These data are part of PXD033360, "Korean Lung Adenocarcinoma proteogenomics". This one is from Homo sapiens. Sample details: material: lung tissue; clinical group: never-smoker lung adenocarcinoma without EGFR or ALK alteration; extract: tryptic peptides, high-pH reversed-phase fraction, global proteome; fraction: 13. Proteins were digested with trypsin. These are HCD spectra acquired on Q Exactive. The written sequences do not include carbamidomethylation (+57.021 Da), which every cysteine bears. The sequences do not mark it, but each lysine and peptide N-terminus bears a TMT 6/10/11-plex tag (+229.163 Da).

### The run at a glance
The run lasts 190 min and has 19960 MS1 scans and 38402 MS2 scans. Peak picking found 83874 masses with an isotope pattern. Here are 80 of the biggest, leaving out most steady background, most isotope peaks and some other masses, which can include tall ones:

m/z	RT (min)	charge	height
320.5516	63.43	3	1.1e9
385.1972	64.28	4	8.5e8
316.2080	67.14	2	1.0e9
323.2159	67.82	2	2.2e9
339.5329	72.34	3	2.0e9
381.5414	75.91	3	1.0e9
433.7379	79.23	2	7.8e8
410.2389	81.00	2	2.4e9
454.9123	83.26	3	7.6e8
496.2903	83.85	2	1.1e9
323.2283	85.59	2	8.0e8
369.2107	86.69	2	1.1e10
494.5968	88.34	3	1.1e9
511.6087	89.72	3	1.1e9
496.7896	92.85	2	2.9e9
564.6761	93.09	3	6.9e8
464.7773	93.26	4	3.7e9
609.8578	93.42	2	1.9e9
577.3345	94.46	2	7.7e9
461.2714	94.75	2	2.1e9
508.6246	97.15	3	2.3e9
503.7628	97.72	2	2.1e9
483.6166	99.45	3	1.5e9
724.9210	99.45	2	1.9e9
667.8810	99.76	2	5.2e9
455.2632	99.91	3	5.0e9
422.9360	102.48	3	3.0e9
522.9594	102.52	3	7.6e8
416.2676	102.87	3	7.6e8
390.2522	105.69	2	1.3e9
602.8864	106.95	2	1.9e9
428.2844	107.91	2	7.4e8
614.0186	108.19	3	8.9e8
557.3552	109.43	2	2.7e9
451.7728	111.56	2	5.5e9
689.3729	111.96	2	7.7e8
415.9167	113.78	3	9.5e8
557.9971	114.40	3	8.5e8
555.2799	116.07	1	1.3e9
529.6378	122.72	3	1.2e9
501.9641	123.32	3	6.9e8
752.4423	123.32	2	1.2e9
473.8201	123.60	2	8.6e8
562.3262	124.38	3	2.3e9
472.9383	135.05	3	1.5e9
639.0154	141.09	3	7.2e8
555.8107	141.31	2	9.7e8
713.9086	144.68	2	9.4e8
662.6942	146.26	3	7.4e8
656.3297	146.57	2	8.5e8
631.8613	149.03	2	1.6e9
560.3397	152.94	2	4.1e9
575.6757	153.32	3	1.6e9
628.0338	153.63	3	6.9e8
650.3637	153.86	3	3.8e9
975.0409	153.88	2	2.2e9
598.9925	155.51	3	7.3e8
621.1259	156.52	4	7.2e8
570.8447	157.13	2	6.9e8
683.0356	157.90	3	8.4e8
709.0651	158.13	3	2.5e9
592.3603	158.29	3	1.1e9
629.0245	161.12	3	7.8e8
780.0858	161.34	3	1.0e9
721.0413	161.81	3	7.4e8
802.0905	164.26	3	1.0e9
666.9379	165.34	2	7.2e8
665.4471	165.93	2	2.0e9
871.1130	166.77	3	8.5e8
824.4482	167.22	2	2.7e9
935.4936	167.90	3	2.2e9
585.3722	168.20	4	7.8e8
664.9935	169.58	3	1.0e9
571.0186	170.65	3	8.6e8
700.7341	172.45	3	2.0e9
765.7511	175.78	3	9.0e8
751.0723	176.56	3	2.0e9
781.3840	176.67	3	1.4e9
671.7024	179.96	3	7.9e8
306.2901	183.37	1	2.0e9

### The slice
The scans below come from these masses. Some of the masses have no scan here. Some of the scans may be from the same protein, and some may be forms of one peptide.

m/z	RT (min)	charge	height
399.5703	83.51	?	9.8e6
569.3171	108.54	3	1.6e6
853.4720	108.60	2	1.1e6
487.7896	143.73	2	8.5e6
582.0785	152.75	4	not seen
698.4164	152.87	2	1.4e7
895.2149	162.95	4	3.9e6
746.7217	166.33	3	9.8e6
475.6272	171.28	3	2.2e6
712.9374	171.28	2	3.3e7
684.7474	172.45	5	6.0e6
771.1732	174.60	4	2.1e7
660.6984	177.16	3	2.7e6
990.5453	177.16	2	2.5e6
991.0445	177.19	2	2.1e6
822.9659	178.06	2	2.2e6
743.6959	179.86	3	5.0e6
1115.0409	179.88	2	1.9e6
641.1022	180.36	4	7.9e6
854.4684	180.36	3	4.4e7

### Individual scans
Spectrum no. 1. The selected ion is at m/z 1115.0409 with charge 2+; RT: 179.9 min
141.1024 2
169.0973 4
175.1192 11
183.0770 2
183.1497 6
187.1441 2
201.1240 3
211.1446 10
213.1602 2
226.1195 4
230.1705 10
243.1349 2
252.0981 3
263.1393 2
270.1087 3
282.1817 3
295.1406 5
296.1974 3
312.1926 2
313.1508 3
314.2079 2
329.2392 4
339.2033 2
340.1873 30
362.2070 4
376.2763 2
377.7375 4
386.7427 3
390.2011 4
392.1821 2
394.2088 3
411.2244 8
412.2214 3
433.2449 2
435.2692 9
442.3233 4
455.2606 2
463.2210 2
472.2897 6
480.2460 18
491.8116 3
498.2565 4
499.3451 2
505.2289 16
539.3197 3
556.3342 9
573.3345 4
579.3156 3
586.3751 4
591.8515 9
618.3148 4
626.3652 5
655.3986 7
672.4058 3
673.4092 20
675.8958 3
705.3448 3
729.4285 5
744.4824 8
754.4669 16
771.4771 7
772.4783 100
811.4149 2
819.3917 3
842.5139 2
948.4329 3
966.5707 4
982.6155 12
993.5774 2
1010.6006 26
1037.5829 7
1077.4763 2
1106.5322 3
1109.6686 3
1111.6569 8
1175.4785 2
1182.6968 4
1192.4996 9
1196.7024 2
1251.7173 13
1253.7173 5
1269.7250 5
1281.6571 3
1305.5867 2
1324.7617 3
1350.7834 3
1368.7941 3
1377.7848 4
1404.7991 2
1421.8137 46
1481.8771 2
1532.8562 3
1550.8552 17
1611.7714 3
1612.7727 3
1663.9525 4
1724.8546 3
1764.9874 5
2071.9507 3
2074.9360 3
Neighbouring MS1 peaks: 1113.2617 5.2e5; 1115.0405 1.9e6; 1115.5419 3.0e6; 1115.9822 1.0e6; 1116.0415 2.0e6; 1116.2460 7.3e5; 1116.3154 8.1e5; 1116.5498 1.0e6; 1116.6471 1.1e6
Fragment matches: [(175.1192, "y_1"), (230.1705, "whole tag"), (362.2070, "a_1"), (390.2011, "b_1"), (505.2289, "b_2"), (618.3148, "b_3"), (705.3448, "b_4"), (811.4149, "y_7"), (819.3917, "b_5"), (948.4329, "b_6"), (1037.5829, "y_9"), (1077.4763, "b_7"), (1106.5322, "precursor-NH3(2+)"), (1175.4785, "b_8-NH3"), (1192.4996, "b_8"), (1281.6571, "y_11"), (1305.5867, "b_9"), (1611.7714, "y_14"), (1612.7727, "y_14 iso1"), (1724.8546, "y_15")]
Suggested sequence: CDLSNEEDILSMFSAIR
How sure: 0.90
Lower-ranked matches: none
Protein: Dehydrogenase/reductase SDR family member 11 (DHRS11, Q6UWP2)

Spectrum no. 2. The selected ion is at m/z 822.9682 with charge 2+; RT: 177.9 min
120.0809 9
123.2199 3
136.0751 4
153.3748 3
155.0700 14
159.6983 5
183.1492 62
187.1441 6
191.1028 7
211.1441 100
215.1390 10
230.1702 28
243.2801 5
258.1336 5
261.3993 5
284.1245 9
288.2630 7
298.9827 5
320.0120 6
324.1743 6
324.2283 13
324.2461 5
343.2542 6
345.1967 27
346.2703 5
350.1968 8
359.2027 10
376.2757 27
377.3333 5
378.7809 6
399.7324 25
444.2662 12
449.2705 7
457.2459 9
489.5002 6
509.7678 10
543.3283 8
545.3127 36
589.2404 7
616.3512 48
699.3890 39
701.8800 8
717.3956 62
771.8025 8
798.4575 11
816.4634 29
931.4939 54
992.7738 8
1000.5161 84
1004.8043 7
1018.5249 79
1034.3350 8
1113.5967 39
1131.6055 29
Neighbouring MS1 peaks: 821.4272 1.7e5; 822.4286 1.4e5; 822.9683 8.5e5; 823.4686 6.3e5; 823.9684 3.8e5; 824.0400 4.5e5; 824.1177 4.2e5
Fragment matches: [(183.1492, "int. LP-CO"), (187.1441, "int. IT-CO"), (191.1028, "y_2"), (211.1441, "int. LP"), (215.1390, "int. IT"), (230.1702, "whole tag"), (324.2283, "int. LPL"), (345.1967, "b_1"), (444.2662, "b_2"), (545.3127, "b_3"), (616.3512, "b_4"), (699.3890, "b_5-H2O"), (717.3956, "b_5"), (798.4575, "b_6-H2O"), (816.4634, "b_6"), (931.4939, "b_7"), (1000.5161, "b_8-H2O"), (1018.5249, "b_8"), (1113.5967, "b_9-H2O"), (1131.6055, "b_9")]
Suggested sequence: DVTATVDSLPLITA
How sure: 0.99
Lower-ranked matches: none
Protein: Thymidine phosphorylase (TYMP, P19971)

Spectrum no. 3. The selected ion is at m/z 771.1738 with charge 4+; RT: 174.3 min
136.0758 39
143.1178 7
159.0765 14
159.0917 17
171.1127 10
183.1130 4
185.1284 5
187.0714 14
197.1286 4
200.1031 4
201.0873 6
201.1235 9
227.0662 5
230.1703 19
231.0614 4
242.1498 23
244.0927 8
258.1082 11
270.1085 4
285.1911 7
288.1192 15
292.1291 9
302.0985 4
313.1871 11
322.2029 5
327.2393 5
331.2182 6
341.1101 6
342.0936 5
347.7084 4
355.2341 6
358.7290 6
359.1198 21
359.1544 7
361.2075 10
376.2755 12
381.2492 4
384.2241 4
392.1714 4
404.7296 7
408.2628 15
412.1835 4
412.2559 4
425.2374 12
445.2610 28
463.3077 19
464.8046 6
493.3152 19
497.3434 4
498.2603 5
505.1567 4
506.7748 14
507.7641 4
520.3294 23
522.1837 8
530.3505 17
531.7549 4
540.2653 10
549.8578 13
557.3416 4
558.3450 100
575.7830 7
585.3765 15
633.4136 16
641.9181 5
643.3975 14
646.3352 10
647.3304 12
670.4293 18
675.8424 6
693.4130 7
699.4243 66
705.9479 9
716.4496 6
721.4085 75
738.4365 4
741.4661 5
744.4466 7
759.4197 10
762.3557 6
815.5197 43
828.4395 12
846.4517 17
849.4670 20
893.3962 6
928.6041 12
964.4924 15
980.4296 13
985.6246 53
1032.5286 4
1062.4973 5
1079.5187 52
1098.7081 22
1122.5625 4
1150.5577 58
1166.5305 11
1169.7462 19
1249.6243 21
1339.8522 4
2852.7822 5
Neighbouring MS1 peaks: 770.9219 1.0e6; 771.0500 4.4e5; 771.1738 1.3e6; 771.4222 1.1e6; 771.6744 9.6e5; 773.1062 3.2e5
Fragment matches: [(136.0758, "imm. Y"), (200.1031, "int. AAG"), (230.1703, "whole tag"), (242.1498, "int. AGL"), (258.1082, "int. GEA"), (270.1085, "int. TGE-H2O"), (288.1192, "int. TGE"), (302.0985, "int. DDA"), (313.1871, "int. AAGL"), (331.2182, "b_1"), (355.2341, "int. GLAL"), (359.1198, "int. QDD"), (359.1544, "int. TGEA"), (376.2755, "y_1"), (445.2610, "b_2"), (463.3077, "y_2"), (520.3294, "y_3"), (522.1837, "int. YQDD"), (530.3505, "a_3"), (558.3450, "b_3"), (633.4136, "y_4"), (693.4130, "a_4"), (716.4496, "y_5-CH4SO"), (721.4085, "b_4"), (815.5197, "y_6-CH4SO"), (849.4670, "b_5"), (928.6041, "y_7-CH4SO"), (964.4924, "b_6"), (985.6246, "y_8-CH4SO"), (1062.4973, "b_7-NH3"), (1079.5187, "b_7"), (1098.7081, "y_9-CH4SO"), (1122.5625, "a_8"), (1150.5577, "b_8"), (1169.7462, "y_10-CH4SO"), (1249.6243, "b_9"), (1339.8522, "y_12-CH4SO")]
Suggested sequence: TNLYQDDAVTGEAAGLALGLVM[Oxidation]LGSK
How sure: 0.90
Lower-ranked matches: none
Protein: 26S proteasome non-ATPase regulatory subunit 1 (PSMD1, Q99460)

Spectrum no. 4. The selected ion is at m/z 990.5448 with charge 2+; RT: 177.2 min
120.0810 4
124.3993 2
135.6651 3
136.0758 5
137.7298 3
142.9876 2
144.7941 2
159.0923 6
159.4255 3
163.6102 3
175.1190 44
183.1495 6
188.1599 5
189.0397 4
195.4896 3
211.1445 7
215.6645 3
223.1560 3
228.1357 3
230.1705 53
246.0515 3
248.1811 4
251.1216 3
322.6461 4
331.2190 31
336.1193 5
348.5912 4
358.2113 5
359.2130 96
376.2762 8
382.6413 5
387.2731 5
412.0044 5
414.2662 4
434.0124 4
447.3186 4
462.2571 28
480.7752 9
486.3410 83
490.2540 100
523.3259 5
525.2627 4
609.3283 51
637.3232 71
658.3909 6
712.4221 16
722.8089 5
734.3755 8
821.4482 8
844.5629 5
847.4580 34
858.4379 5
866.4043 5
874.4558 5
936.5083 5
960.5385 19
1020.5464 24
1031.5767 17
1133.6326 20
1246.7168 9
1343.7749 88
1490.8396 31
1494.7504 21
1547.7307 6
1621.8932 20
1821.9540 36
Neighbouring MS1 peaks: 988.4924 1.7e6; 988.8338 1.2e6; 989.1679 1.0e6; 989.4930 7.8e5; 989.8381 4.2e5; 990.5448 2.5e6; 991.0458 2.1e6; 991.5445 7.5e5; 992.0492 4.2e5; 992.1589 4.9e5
Fragment matches: [(120.0810, "imm. F"), (136.0758, "imm. Y"), (175.1190, "y_1"), (183.1495, "int. PI-CO"), (211.1445, "int. PI"), (230.1705, "whole tag"), (331.2190, "a_1"), (336.1193, "int. YGD"), (358.2113, "int. FPI"), (359.2130, "b_1"), (387.2731, "y_3"), (462.2571, "a_2"), (486.3410, "y_4"), (490.2540, "b_2"), (523.3259, "int. PIIAQ"), (609.3283, "a_3"), (637.3232, "b_3"), (658.3909, "y_6"), (734.3755, "b_4"), (821.4482, "y_7"), (847.4580, "b_5"), (960.5385, "b_6"), (1020.5464, "y_9"), (1031.5767, "b_7"), (1133.6326, "y_10"), (1246.7168, "y_11"), (1343.7749, "y_12"), (1490.8396, "y_13"), (1494.7504, "b_11"), (1621.8932, "y_14")]
Suggested sequence: EMFPIIAQYGDVLVR
How sure: 0.99
Lower-ranked matches: none
Protein: Cytochrome P450 3A5 (CYP3A5, P20815)

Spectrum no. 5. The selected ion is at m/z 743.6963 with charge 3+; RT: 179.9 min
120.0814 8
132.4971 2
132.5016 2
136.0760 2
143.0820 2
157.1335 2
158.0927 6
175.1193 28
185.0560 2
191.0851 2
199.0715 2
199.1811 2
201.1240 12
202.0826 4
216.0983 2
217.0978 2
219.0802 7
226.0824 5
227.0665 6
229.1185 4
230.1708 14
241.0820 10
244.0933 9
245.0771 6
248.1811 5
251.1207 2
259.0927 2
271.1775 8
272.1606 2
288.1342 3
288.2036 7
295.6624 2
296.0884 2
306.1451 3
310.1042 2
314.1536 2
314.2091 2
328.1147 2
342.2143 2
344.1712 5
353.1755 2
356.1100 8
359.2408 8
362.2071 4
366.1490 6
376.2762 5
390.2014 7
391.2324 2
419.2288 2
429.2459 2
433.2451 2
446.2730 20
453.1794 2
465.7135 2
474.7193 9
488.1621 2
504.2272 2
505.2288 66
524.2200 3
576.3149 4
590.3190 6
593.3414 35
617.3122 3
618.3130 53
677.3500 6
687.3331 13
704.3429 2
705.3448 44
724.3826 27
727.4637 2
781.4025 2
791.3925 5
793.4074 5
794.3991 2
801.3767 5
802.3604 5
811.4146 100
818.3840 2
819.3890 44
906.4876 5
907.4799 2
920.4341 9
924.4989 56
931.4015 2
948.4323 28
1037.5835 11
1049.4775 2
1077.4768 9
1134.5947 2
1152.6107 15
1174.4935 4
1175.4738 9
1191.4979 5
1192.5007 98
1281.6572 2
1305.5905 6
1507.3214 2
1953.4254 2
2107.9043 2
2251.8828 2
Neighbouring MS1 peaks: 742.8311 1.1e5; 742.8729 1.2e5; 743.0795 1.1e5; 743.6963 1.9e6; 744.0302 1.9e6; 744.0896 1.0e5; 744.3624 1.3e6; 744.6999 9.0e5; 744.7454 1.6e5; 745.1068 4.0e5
Same neutral mass as scan 1, at another charge and at about the same time. Recurring here: scan 1's b_6, b_7, b_8, b_9, y_1, y_7, y_9 and y_11.
Fragment matches: [(120.0814, "imm. F"), (158.0927, "y_1-NH3"), (175.1193, "y_1"), (191.0851, "int. SM-CO"), (201.1240, "int. LS"), (202.0826, "int. SN"), (216.0983, "int. NE-CO"), (219.0802, "int. SM"), (226.0824, "int. NE-H2O"), (227.0665, "int. ED-H2O"), (229.1185, "int. DL"), (230.1708, "whole tag"), (241.0820, "int. EE-H2O"), (244.0933, "int. NE"), (245.0771, "int. ED"), (259.0927, "int. EE"), (271.1775, "y_2-NH3"), (272.1606, "int. SAI"), (288.1342, "int. FSA-H2O"), (288.2036, "y_2"), (306.1451, "int. FSA"), (314.2091, "int. ILS"), (342.2143, "y_3-NH3"), (359.2408, "y_3"), (362.2071, "a_1"), (366.1490, "int. SMF"), (390.2014, "b_1"), (419.2288, "int. FSAI"), (429.2459, "y_4-NH3"), (446.2730, "y_4"), (453.1794, "int. SMFS"), (488.1621, "int. NEED"), (505.2288, "b_2"), (576.3149, "y_5-NH3"), (590.3190, "a_3"), (593.3414, "y_5"), (618.3130, "b_3"), (677.3500, "a_4"), (687.3331, "b_4-H2O"), (705.3448, "b_4"), (724.3826, "y_6"), (791.3925, "a_5"), (793.4074, "y_7-H2O"), (801.3767, "b_5-H2O"), (802.3604, "b_5-NH3"), (811.4146, "y_7"), (819.3890, "b_5"), (906.4876, "y_8-H2O"), (907.4799, "y_8-NH3"), (920.4341, "a_6"), (924.4989, "y_8"), (931.4015, "b_6-NH3"), (948.4323, "b_6"), (1037.5835, "y_9"), (1049.4775, "a_7"), (1077.4768, "b_7"), (1134.5947, "y_10-H2O"), (1152.6107, "y_10"), (1174.4935, "b_8-H2O"), (1175.4738, "b_8-NH3"), (1192.5007, "b_8"), (1281.6572, "y_11"), (1305.5905, "b_9")]
Suggested sequence: CDLSNEEDILSMFSAIR
How sure: 0.99
Lower-ranked matches: none
Protein: Dehydrogenase/reductase SDR family member 11 (DHRS11, Q6UWP2)

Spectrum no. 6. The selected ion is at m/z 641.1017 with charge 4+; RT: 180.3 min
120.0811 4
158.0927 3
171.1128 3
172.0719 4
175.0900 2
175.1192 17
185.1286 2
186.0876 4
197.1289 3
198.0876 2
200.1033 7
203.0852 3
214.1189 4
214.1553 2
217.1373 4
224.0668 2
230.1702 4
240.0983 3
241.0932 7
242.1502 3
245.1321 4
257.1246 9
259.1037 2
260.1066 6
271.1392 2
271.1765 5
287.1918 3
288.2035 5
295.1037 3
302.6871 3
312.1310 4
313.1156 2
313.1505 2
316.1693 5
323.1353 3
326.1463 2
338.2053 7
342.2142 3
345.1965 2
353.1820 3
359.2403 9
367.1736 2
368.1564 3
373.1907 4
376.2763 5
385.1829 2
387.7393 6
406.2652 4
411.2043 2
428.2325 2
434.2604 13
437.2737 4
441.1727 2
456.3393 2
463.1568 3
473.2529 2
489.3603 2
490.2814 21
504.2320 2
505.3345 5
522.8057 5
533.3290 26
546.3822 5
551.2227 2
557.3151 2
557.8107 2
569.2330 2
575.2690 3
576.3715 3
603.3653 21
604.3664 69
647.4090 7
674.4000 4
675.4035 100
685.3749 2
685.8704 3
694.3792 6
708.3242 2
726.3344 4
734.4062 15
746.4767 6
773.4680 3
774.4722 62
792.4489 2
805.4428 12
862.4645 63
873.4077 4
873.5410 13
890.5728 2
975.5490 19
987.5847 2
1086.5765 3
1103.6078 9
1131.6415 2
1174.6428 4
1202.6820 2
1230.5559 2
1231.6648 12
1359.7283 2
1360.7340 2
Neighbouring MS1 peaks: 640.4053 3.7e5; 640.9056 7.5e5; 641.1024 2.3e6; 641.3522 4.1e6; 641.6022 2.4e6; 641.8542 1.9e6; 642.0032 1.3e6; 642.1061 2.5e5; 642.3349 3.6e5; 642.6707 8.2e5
Fragment matches: [(120.0811, "imm. F"), (158.0927, "y_1-NH3"), (171.1128, "int. VA"), (172.0719, "int. NG"), (175.0900, "int. AM-CO"), (175.1192, "y_1"), (185.1286, "int. AI"), (186.0876, "int. QG"), (200.1033, "int. AQ"), (203.0852, "int. AM"), (214.1189, "int. VN"), (214.1553, "int. QI-CO"), (217.1373, "int. ML-CO"), (230.1702, "whole tag"), (241.0932, "int. NGS-H2O"), (242.1502, "int. QI"), (245.1321, "int. ML"), (257.1246, "int. AQG"), (259.1037, "int. NGS"), (260.1066, "int. GAM"), (271.1392, "int. VNG"), (271.1765, "y_2-NH3"), (287.1918, "b_1"), (288.2035, "y_2"), (316.1693, "int. AML"), (342.2142, "y_3-NH3"), (359.2403, "y_3"), (373.1907, "int. IGAM"), (385.1829, "int. QGAQ"), (406.2652, "a_2"), (434.2604, "b_2"), (473.2529, "y_4-NH3"), (490.2814, "y_4"), (505.3345, "a_3"), (533.3290, "b_3"), (576.3715, "a_4"), (603.3653, "y_5"), (604.3664, "b_4"), (647.4090, "a_5"), (675.4035, "b_5"), (734.4062, "y_6"), (746.4767, "a_6"), (774.4722, "b_6"), (805.4428, "y_7"), (862.4645, "y_8"), (873.5410, "b_7"), (975.5490, "y_9"), (987.5847, "b_8"), (1086.5765, "y_10-NH3"), (1103.6078, "y_10"), (1131.6415, "b_10"), (1174.6428, "y_11"), (1202.6820, "b_11"), (1231.6648, "y_12"), (1359.7283, "y_13"), (1360.7340, "y_13 iso1")]
Suggested sequence: GFVAAVVNGSAQGAQIGAMLMAIR
How sure: 0.99
Lower-ranked matches: none
Protein: Thymidine phosphorylase (TYMP, P19971)

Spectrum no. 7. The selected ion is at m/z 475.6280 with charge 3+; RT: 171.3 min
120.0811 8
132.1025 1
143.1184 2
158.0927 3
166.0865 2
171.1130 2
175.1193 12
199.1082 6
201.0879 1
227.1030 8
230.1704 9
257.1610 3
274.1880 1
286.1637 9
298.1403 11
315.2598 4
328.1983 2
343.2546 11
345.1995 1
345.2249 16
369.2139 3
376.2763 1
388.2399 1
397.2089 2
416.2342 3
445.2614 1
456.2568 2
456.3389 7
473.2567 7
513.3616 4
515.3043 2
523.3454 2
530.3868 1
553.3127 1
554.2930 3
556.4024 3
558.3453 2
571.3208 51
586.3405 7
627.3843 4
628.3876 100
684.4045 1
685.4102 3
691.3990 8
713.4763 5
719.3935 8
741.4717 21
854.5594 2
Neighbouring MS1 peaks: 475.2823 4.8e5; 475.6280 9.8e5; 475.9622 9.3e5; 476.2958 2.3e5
Fragment matches: [(143.1184, "int. LG-CO"), (158.0927, "y_1-NH3"), (171.1130, "int. LG"), (175.1193, "y_1"), (199.1082, "int. PE-CO"), (201.0879, "int. EA"), (227.1030, "int. PE"), (230.1704, "whole tag"), (257.1610, "y_2-NH3"), (274.1880, "y_2"), (286.1637, "y_5(2+)"), (298.1403, "int. PEA"), (315.2598, "a_1"), (328.1983, "y_3-NH3"), (343.2546, "b_1"), (345.2249, "y_3"), (397.2089, "int. PEAV"), (456.2568, "y_4-H2O"), (456.3389, "b_2"), (513.3616, "b_3"), (553.3127, "y_5-H2O"), (554.2930, "y_5-NH3"), (571.3208, "y_5"), (628.3876, "b_4"), (684.4045, "y_6"), (713.4763, "a_5"), (741.4717, "b_5"), (854.5594, "b_6")]
Suggested sequence: LLGDLLPEAVR
How sure: 0.99
Lower-ranked matches: none
Protein: Probable E3 ubiquitin-protein ligase IRF2BPL (IRF2BPL, Q9H1B7)

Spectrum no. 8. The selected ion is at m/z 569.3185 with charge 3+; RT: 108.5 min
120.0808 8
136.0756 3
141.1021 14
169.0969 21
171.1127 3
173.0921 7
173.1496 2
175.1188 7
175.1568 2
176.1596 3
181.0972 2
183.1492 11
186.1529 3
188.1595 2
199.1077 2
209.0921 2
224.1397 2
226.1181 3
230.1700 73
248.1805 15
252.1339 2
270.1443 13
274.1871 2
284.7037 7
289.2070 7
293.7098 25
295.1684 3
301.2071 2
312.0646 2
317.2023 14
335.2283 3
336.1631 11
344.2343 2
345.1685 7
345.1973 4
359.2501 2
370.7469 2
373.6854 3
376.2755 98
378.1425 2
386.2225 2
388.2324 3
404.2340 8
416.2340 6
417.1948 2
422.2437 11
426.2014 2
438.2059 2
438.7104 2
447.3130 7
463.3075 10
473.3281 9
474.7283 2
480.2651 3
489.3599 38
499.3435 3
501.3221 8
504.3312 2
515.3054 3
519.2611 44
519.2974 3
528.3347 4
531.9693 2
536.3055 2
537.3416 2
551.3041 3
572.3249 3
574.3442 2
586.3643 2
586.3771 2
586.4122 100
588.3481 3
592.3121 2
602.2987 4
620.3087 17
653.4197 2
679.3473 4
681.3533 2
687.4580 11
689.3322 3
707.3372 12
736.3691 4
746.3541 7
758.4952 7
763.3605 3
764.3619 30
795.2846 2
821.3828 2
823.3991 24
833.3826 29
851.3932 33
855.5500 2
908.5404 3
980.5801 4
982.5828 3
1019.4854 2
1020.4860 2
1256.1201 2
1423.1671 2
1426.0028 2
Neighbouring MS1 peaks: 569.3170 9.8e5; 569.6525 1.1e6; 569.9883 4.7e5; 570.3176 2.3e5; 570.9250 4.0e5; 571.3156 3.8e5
Fragment matches: [(141.1021, "int. PA-CO"), (169.0969, "int. PA"), (171.1127, "int. TP-CO"), (173.0921, "int. AT"), (181.0972, "int. TP-H2O"), (199.1077, "int. TP"), (230.1700, "whole tag"), (252.1339, "int. PAT-H2O"), (270.1443, "int. PAT"), (289.2070, "a_1"), (293.7098, "y_3(2+)"), (317.2023, "b_1"), (335.2283, "y_4-H2O(2+)"), (344.2343, "y_4(2+)"), (359.2501, "y_1-NH3"), (370.7469, "y_5-H2O(2+)"), (376.2755, "y_1"), (386.2225, "b_2-H2O"), (404.2340, "b_2"), (489.3599, "y_2"), (519.2611, "b_3"), (586.4122, "y_3"), (592.3121, "a_4"), (602.2987, "b_4-H2O"), (620.3087, "b_4"), (679.3473, "a_5"), (687.4580, "y_4"), (689.3322, "b_5-H2O"), (707.3372, "b_5"), (736.3691, "a_6"), (746.3541, "b_6-H2O"), (758.4952, "y_5"), (764.3619, "b_6"), (823.3991, "a_7"), (833.3826, "b_7-H2O"), (851.3932, "b_7"), (855.5500, "y_6"), (982.5828, "y_8-NH3"), (1019.4854, "b_9"), (1020.4860, "b_9 iso1")]
Suggested sequence: SSDTSGSPATPLK
How sure: 0.99
Lower-ranked matches: none
Protein: Amyloid beta A4 precursor protein-binding family B member 1-interacting protein (APBB1IP, Q7Z5R6)

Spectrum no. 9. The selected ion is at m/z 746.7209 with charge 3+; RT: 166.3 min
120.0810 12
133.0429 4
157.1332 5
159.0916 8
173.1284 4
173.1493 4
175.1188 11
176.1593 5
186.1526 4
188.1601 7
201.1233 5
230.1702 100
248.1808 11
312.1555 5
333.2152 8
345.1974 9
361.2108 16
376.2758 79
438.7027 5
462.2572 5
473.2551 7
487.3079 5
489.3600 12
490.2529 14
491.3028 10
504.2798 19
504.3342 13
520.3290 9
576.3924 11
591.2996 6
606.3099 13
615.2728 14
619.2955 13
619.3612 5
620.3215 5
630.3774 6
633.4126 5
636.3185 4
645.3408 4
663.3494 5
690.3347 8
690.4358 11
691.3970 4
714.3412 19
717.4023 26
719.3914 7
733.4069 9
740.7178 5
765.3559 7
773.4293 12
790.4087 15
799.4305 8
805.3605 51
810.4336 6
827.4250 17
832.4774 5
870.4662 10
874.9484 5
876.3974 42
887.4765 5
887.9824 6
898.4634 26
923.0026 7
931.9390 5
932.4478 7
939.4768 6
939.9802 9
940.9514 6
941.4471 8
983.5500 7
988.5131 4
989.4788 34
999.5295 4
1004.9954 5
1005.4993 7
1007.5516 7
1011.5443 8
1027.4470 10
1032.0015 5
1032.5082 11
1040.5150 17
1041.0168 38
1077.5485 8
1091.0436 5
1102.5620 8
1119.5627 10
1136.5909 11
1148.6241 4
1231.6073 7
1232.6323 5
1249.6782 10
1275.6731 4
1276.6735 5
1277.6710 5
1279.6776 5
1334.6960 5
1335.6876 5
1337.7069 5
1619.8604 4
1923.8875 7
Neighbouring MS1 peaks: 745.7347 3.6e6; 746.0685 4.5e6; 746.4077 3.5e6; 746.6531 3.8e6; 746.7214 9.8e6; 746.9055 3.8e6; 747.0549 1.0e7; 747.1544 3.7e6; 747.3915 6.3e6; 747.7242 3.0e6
Fragment matches: [(133.0429, "imm. C(cam)"), (230.1702, "whole tag"), (333.2152, "a_1"), (361.2108, "b_1"), (376.2758, "y_1"), (462.2572, "a_2"), (490.2529, "b_2"), (491.3028, "y_2"), (504.2798, "y_6(2+)"), (591.2996, "a_3"), (619.2955, "b_3"), (630.3774, "y_3-NH3"), (690.3347, "b_4"), (717.4023, "y_10(2+)"), (740.7178, "precursor-H2O(3+)"), (790.4087, "y_4-NH3"), (805.3605, "b_5"), (810.4336, "y_12(2+)"), (874.9484, "y_13(2+)"), (876.3974, "b_6"), (931.9390, "b_14(2+)"), (932.4478, "b_14(2+) iso1"), (939.4768, "y_14(2+)"), (939.9802, "y_14(2+) iso1"), (989.4788, "b_7"), (1007.5516, "y_6"), (1102.5620, "b_8"), (1119.5627, "y_7-NH3"), (1136.5909, "y_7"), (1231.6073, "b_9"), (1249.6782, "y_8"), (1619.8604, "y_12")]
Suggested sequence: MEEADALIESLCRDK
How sure: 0.99
Lower-ranked matches: none
Protein: 26S proteasome non-ATPase regulatory subunit 1 (PSMD1, Q99460)

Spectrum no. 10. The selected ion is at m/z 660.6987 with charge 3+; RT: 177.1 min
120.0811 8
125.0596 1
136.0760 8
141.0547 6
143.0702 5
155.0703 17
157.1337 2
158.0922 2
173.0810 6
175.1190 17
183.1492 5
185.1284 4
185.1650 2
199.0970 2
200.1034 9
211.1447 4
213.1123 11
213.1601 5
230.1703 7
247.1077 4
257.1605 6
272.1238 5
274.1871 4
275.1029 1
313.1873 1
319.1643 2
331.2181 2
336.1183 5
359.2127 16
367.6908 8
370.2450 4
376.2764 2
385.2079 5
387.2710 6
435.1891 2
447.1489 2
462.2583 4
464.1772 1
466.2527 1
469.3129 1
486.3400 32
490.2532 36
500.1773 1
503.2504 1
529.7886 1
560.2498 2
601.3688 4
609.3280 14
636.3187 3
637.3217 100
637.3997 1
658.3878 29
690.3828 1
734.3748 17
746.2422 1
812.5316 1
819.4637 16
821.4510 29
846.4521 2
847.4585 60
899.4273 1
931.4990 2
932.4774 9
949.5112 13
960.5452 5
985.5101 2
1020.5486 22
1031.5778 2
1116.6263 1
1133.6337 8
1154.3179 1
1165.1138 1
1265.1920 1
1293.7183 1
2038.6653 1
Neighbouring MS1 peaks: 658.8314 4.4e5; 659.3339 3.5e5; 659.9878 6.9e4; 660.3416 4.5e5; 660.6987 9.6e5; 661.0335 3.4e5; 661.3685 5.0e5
The same neutral mass as scan 4, in a different charge state and at about the same time. Recurring here: scan 4's b_7, y_1, y_3, y_4, y_6, y_7, y_9 and y_10.
Fragment matches: [(120.0811, "imm. F"), (136.0760, "imm. Y"), (157.1337, "int. IA-CO"), (158.0922, "y_1-NH3"), (175.1190, "y_1"), (183.1492, "int. PI-CO"), (185.1284, "int. IA"), (185.1650, "int. VL-CO"), (200.1034, "int. AQ"), (211.1447, "int. PI"), (213.1601, "int. VL"), (230.1703, "whole tag"), (257.1605, "y_2-NH3"), (272.1238, "int. GDV"), (274.1871, "y_2"), (313.1873, "int. IAQ"), (331.2181, "a_1"), (336.1183, "int. YGD"), (359.2127, "b_1"), (370.2450, "y_3-NH3"), (385.2079, "int. GDVL"), (387.2710, "y_3"), (435.1891, "int. YGDV"), (462.2583, "a_2"), (464.1772, "int. QYGD"), (466.2527, "y_8-H2O(2+)"), (469.3129, "y_4-NH3"), (486.3400, "y_4"), (490.2532, "b_2"), (601.3688, "y_5"), (609.3280, "a_3"), (637.3217, "b_3"), (658.3878, "y_6"), (734.3748, "b_4"), (819.4637, "a_5"), (821.4510, "y_7"), (847.4585, "b_5"), (931.4990, "y_8-H2O"), (932.4774, "y_8-NH3"), (949.5112, "y_8"), (960.5452, "b_6"), (1020.5486, "y_9"), (1031.5778, "b_7"), (1133.6337, "y_10")]
Suggested sequence: EMFPIIAQYGDVLVR
How sure: 0.99
Lower-ranked matches: none
Protein: Cytochrome P450 3A5 (CYP3A5, P20815)

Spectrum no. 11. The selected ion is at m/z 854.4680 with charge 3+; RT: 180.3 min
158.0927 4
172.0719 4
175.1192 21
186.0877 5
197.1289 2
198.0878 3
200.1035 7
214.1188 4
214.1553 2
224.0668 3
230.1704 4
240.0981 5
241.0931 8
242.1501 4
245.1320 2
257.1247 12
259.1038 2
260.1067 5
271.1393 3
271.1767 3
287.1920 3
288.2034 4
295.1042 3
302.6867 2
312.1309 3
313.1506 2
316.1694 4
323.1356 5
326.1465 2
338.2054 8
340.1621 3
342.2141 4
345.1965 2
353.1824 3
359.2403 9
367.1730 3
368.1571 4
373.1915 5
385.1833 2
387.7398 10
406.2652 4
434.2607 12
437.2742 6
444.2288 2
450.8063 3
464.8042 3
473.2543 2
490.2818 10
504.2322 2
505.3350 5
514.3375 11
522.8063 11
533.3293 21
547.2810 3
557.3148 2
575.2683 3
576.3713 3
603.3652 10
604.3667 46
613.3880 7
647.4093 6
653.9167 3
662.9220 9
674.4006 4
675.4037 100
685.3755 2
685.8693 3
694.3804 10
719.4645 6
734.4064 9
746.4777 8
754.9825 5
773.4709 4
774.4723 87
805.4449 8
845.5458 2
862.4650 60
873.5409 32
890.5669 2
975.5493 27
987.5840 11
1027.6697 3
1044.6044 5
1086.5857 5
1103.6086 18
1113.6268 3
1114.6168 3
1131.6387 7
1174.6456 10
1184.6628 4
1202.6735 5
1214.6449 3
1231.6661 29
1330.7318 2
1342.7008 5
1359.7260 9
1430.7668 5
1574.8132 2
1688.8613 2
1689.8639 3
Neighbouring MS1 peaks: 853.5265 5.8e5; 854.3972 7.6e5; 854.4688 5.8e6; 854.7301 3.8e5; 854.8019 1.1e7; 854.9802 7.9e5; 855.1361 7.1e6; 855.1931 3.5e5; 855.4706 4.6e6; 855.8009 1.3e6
The same neutral mass as scan 6, in a different charge state and at about the same time. Shared peaks include scan 6's y_6, y_7, y_8, y_9, y_10, y_11, y_12 and y_13.
Fragment matches: [(158.0927, "y_1-NH3"), (172.0719, "int. NG"), (175.1192, "y_1"), (186.0877, "int. QG"), (200.1035, "int. AQ"), (214.1188, "int. VN"), (214.1553, "int. QI-CO"), (230.1704, "whole tag"), (241.0931, "int. NGS-H2O"), (242.1501, "int. QI"), (245.1320, "int. ML"), (257.1247, "int. AQG"), (259.1038, "int. NGS"), (260.1067, "int. GAM"), (271.1393, "int. VNG"), (271.1767, "y_2-NH3"), (287.1920, "b_1"), (288.2034, "y_2"), (316.1694, "int. AML"), (342.2141, "y_3-NH3"), (359.2403, "y_3"), (373.1915, "int. IGAM"), (385.1833, "int. QGAQ"), (406.2652, "a_2"), (434.2607, "b_2"), (473.2543, "y_4-NH3"), (490.2818, "y_4"), (505.3350, "a_3"), (533.3293, "b_3"), (576.3713, "a_4"), (603.3652, "y_5"), (604.3667, "b_4"), (647.4093, "a_5"), (675.4037, "b_5"), (734.4064, "y_6"), (746.4777, "a_6"), (774.4723, "b_6"), (805.4449, "y_7"), (845.5458, "a_7"), (862.4650, "y_8"), (873.5409, "b_7"), (975.5493, "y_9"), (987.5840, "b_8"), (1044.6044, "b_9"), (1086.5857, "y_10-NH3"), (1103.6086, "y_10"), (1113.6268, "b_10-H2O"), (1114.6168, "b_10-NH3"), (1131.6387, "b_10"), (1174.6456, "y_11"), (1184.6628, "b_11-H2O"), (1202.6735, "b_11"), (1214.6449, "y_12-NH3"), (1231.6661, "y_12"), (1330.7318, "b_12"), (1342.7008, "y_13-NH3"), (1359.7260, "y_13"), (1430.7668, "y_14"), (1574.8132, "y_16"), (1688.8613, "y_17"), (1689.8639, "y_17 iso1")]
Suggested sequence: GFVAAVVNGSAQGAQIGAMLMAIR
How sure: 0.99
Lower-ranked matches: none
Protein: Thymidine phosphorylase (TYMP, P19971)

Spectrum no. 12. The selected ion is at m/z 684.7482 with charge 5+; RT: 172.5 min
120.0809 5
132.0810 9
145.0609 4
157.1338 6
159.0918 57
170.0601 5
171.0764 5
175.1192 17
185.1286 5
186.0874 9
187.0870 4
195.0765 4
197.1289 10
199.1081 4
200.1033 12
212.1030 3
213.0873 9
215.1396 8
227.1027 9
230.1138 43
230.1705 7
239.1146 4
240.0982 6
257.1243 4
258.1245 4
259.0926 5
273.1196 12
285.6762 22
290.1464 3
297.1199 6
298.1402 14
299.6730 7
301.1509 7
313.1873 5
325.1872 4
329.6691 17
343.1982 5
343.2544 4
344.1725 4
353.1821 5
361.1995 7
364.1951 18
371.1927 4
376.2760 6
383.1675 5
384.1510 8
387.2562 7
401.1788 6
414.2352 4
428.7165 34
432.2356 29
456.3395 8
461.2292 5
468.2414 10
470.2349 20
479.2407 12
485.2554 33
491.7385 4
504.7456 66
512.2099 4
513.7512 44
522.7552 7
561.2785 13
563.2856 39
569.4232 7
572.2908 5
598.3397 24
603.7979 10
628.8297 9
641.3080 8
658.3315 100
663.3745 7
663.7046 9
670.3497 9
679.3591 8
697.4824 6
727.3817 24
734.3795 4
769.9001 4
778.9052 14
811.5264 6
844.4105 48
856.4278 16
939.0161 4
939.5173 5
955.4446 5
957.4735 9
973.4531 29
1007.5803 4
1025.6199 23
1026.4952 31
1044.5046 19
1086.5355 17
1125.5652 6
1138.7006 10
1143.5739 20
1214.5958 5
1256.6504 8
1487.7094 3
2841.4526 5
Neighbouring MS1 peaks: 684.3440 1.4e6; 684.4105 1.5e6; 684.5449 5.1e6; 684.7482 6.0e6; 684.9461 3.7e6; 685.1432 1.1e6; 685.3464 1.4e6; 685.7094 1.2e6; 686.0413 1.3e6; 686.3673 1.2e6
Fragment matches: [(159.0918, "imm. W"), (175.1192, "y_1"), (230.1705, "whole tag"), (273.1196, "int. QSG"), (298.1402, "int. PEA"), (301.1509, "int. TQA"), (313.1873, "int. QAL"), (325.1872, "int. LTQ-H2O"), (329.6691, "y_5(2+)"), (343.1982, "int. LTQ"), (344.1725, "y_2-NH3"), (353.1821, "int. QLE-H2O"), (361.1995, "y_2"), (371.1927, "int. QLE"), (401.1788, "int. QSGQ"), (414.2352, "int. LTQA"), (432.2356, "y_3"), (485.2554, "b_3-CH4SO"), (561.2785, "y_4"), (598.3397, "b_4-CH4SO"), (641.3080, "y_5-NH3"), (658.3315, "y_5"), (727.3817, "b_5-CH4SO"), (844.4105, "y_6"), (856.4278, "b_6-CH4SO"), (955.4446, "y_7-H2O"), (957.4735, "b_7-CH4SO"), (973.4531, "y_7"), (1044.5046, "b_8-CH4SO"), (1086.5355, "y_8"), (1143.5739, "b_9-CH4SO"), (1214.5958, "y_9"), (1256.6504, "b_10-CH4SO")]
Suggested sequence: GM[Oxidation]DLEETSVLTQALAQSGQQLEWPEAWR as its M+1 isotope
How sure: 0.80
Lower-ranked matches: none
Protein: Thymidine phosphorylase (TYMP, P19971), if the peptide is right

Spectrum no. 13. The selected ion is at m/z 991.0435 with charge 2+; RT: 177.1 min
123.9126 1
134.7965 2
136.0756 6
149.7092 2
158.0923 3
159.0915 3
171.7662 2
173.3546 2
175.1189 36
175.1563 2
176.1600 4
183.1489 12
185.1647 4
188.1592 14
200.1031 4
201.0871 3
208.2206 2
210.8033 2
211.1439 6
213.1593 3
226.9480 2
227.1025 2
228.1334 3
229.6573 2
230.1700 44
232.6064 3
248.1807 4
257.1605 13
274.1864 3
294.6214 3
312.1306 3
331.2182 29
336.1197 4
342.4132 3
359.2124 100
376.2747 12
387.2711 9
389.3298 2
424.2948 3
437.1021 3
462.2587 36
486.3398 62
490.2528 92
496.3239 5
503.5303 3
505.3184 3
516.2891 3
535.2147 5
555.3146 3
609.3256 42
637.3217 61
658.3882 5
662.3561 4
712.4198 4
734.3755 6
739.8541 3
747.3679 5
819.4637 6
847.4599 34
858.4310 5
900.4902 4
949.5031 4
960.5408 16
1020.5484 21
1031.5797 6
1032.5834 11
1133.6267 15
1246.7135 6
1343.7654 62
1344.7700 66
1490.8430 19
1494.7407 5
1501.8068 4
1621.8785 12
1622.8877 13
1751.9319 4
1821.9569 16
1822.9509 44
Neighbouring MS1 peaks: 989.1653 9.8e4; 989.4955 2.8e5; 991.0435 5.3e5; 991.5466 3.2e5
Fragment matches: [(136.0756, "imm. Y"), (158.0923, "y_1-NH3"), (175.1189, "y_1"), (183.1489, "int. PI-CO"), (185.1647, "int. VL-CO"), (200.1031, "int. AQ"), (211.1439, "int. PI"), (213.1593, "int. VL"), (230.1700, "whole tag"), (257.1605, "y_2-NH3"), (274.1864, "y_2"), (331.2182, "a_1"), (336.1197, "int. YGD"), (359.2124, "b_1"), (387.2711, "y_3"), (462.2587, "a_2"), (486.3398, "y_4"), (490.2528, "b_2"), (609.3256, "a_3"), (637.3217, "b_3"), (658.3882, "y_6"), (734.3755, "b_4"), (819.4637, "a_5"), (847.4599, "b_5"), (949.5031, "y_8"), (960.5408, "b_6"), (1020.5484, "y_9"), (1031.5797, "b_7"), (1032.5834, "b_7 iso1"), (1133.6267, "y_10"), (1246.7135, "y_11"), (1343.7654, "y_12"), (1344.7700, "y_12 iso1"), (1490.8430, "y_13"), (1494.7407, "b_11"), (1621.8785, "y_14"), (1622.8877, "y_14 iso1")]
Suggested sequence: EMFPIIAQYGDVLVR as its M+1 isotope
How sure: 0.99
Lower-ranked matches: none
Protein: Cytochrome P450 3A5 (CYP3A5, P20815)

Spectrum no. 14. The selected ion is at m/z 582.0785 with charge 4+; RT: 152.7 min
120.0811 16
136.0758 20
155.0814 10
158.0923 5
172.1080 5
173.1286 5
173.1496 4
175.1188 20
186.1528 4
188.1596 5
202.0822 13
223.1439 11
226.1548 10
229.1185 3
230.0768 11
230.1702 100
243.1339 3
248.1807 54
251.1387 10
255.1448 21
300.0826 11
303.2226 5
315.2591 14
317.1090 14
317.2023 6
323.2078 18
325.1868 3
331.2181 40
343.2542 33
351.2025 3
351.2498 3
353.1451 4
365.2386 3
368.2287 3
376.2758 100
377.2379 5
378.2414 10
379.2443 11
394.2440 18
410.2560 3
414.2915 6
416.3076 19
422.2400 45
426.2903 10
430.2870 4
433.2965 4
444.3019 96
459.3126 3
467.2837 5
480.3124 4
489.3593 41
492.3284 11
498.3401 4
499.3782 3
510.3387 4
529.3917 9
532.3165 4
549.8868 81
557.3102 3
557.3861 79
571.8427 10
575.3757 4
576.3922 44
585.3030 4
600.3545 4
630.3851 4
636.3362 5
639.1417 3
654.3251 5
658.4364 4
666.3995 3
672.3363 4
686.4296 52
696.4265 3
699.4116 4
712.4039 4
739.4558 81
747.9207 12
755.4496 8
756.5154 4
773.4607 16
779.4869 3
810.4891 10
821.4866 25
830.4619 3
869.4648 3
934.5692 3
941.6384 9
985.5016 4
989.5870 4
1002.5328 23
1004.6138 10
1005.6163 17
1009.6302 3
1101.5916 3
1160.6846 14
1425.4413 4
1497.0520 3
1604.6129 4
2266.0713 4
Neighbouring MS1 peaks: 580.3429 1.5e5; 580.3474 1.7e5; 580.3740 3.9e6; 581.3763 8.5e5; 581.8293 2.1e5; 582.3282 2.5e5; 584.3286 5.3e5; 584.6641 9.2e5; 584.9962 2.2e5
Fragment matches: [(136.0758, "imm. Y"), (155.0814, "int. PG"), (202.0822, "int. SN"), (230.0768, "int. ND"), (230.1702, "whole tag"), (243.1339, "int. LE"), (303.2226, "a_1"), (317.1090, "int. SND"), (331.2181, "b_1"), (376.2758, "y_1"), (416.3076, "a_2"), (426.2903, "b_2-H2O"), (444.3019, "b_2"), (489.3593, "y_2"), (529.3917, "a_3"), (557.3861, "b_3"), (576.3922, "y_3"), (658.4364, "a_4"), (686.4296, "b_4"), (739.4558, "y_4"), (755.4496, "b_5-H2O"), (773.4607, "b_5"), (810.4891, "y_5"), (985.5016, "b_7-NH3"), (1002.5328, "b_7"), (1101.5916, "b_8"), (1160.6846, "y_9-CH4SO")]
Suggested sequence: TILESNDVPGM[Oxidation]LAYSLK
How sure: 0.85
Lower-ranked matches: none
Protein: 26S proteasome non-ATPase regulatory subunit 1 (PSMD1, Q99460)

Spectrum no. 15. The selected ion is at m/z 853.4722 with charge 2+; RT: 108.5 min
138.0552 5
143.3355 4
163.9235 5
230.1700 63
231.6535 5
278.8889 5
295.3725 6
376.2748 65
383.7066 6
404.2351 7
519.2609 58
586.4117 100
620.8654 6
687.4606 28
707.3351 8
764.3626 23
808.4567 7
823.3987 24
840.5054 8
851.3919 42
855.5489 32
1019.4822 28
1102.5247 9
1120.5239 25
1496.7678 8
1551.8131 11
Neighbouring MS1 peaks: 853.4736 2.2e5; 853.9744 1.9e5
The same neutral mass as scan 8, in a different charge state and at about the same time. Shared peaks include that scan's b_5, b_6, b_7, b_9, y_1, y_3, y_4 and y_6.
Fragment matches: [(230.1700, "whole tag"), (376.2748, "y_1"), (404.2351, "b_2"), (519.2609, "b_3"), (586.4117, "y_3"), (687.4606, "y_4"), (707.3351, "b_5"), (764.3626, "b_6"), (823.3987, "a_7"), (851.3919, "b_7"), (855.5489, "y_6"), (1019.4822, "b_9"), (1102.5247, "b_10-H2O"), (1120.5239, "b_10")]
Suggested sequence: SSDTSGSPATPLK
How sure: 0.99
Lower-ranked matches: none
Protein: Amyloid beta A4 precursor protein-binding family B member 1-interacting protein (APBB1IP, Q7Z5R6)

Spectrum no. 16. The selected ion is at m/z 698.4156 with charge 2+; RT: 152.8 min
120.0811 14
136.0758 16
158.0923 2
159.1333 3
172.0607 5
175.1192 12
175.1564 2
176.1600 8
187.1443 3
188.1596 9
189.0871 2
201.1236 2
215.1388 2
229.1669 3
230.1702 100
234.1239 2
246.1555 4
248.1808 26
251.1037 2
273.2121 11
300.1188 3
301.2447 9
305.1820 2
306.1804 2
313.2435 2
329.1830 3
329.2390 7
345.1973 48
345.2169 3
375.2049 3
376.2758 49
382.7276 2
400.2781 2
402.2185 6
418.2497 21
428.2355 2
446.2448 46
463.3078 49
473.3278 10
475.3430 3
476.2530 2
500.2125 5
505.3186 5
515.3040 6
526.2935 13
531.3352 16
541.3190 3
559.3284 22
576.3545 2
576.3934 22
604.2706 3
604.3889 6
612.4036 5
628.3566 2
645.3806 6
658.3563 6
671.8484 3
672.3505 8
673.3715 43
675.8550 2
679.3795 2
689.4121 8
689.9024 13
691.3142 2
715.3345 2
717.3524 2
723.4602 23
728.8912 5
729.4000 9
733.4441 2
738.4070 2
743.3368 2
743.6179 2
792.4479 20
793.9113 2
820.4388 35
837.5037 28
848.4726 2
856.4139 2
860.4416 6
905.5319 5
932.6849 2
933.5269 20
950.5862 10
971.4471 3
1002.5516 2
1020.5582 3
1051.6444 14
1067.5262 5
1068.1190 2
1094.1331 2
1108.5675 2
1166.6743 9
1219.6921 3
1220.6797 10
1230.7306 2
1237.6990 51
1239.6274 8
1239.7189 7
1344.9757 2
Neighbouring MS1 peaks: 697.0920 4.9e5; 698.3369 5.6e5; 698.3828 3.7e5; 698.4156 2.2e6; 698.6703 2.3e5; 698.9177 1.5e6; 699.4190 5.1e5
Fragment matches: [(120.0811, "imm. F"), (187.1443, "int. TI-CO"), (201.1236, "int. LS"), (215.1388, "int. TI"), (230.1702, "whole tag"), (329.1830, "int. TIN"), (345.1973, "b_1"), (375.2049, "int. INF"), (376.2758, "y_1"), (418.2497, "a_2"), (428.2355, "b_2-H2O"), (446.2448, "b_2"), (463.3078, "y_2"), (476.2530, "int. TINF"), (531.3352, "a_3"), (541.3190, "b_3-H2O"), (559.3284, "b_3"), (576.3934, "y_3"), (645.3806, "a_4"), (673.3715, "b_4"), (689.4121, "precursor-H2O(2+)"), (689.9024, "precursor-NH3(2+)"), (723.4602, "y_4"), (792.4479, "a_5"), (820.4388, "b_5"), (837.5037, "y_5"), (905.5319, "a_6"), (933.5269, "b_6"), (950.5862, "y_6"), (1002.5516, "b_7-H2O"), (1020.5582, "b_7"), (1051.6444, "y_7")]
Suggested sequence: DTINFLSK
How sure: 0.99
Lower-ranked matches: none
Protein: Cytochrome P450 3A5 (CYP3A5, P20815)

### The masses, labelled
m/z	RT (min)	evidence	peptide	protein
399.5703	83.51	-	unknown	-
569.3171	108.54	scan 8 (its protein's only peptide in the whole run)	SSDTSGSPATPLK	APBB1IP (rests on one peptide)
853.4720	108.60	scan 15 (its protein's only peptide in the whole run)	SSDTSGSPATPLK	APBB1IP (rests on one peptide)
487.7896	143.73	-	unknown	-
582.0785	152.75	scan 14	TILESNDVPGM[Oxidation]LAYSLK	PSMD1
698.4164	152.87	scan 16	DTINFLSK	CYP3A5
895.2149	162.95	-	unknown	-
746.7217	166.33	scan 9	MEEADALIESLCRDK	PSMD1
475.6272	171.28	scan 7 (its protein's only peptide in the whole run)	LLGDLLPEAVR	IRF2BPL (rests on one peptide)
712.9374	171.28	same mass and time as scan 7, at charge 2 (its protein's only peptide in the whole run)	LLGDLLPEAVR	IRF2BPL (rests on one peptide)
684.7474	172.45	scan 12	GM[Oxidation]DLEETSVLTQALAQSGQQLEWPEAWR as its M+1 isotope (uncertain)	TYMP, if the peptide is right
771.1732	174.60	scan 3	TNLYQDDAVTGEAAGLALGLVM[Oxidation]LGSK	PSMD1
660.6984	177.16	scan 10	EMFPIIAQYGDVLVR	CYP3A5
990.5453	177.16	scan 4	EMFPIIAQYGDVLVR	CYP3A5
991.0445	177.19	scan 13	EMFPIIAQYGDVLVR as its M+1 isotope	CYP3A5
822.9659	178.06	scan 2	DVTATVDSLPLITA	TYMP
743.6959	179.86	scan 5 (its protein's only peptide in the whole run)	CDLSNEEDILSMFSAIR	DHRS11 (rests on one peptide)
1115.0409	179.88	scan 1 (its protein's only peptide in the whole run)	CDLSNEEDILSMFSAIR	DHRS11 (rests on one peptide)
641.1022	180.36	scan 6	GFVAAVVNGSAQGAQIGAMLMAIR	TYMP
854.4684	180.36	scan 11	GFVAAVVNGSAQGAQIGAMLMAIR	TYMP

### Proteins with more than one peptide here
- Scans 2, 6 and 11: 2 peptides of Thymidine phosphorylase (TYMP, P19971). These scans cover residues 56-79 and 203-216 of its 482 residues. Scan 12 may belong here too.
- Scans 3, 9 and 14: 3 peptides of 26S proteasome non-ATPase regulatory subunit 1 (PSMD1, Q99460). These scans cover residues 166-182, 499-524 and 560-574 of its 953 residues.
- Scans 4, 10, 13 and 16: 2 peptides of Cytochrome P450 3A5 (CYP3A5, P20815). These scans cover residues 144-158 and 244-251 of its 502 residues.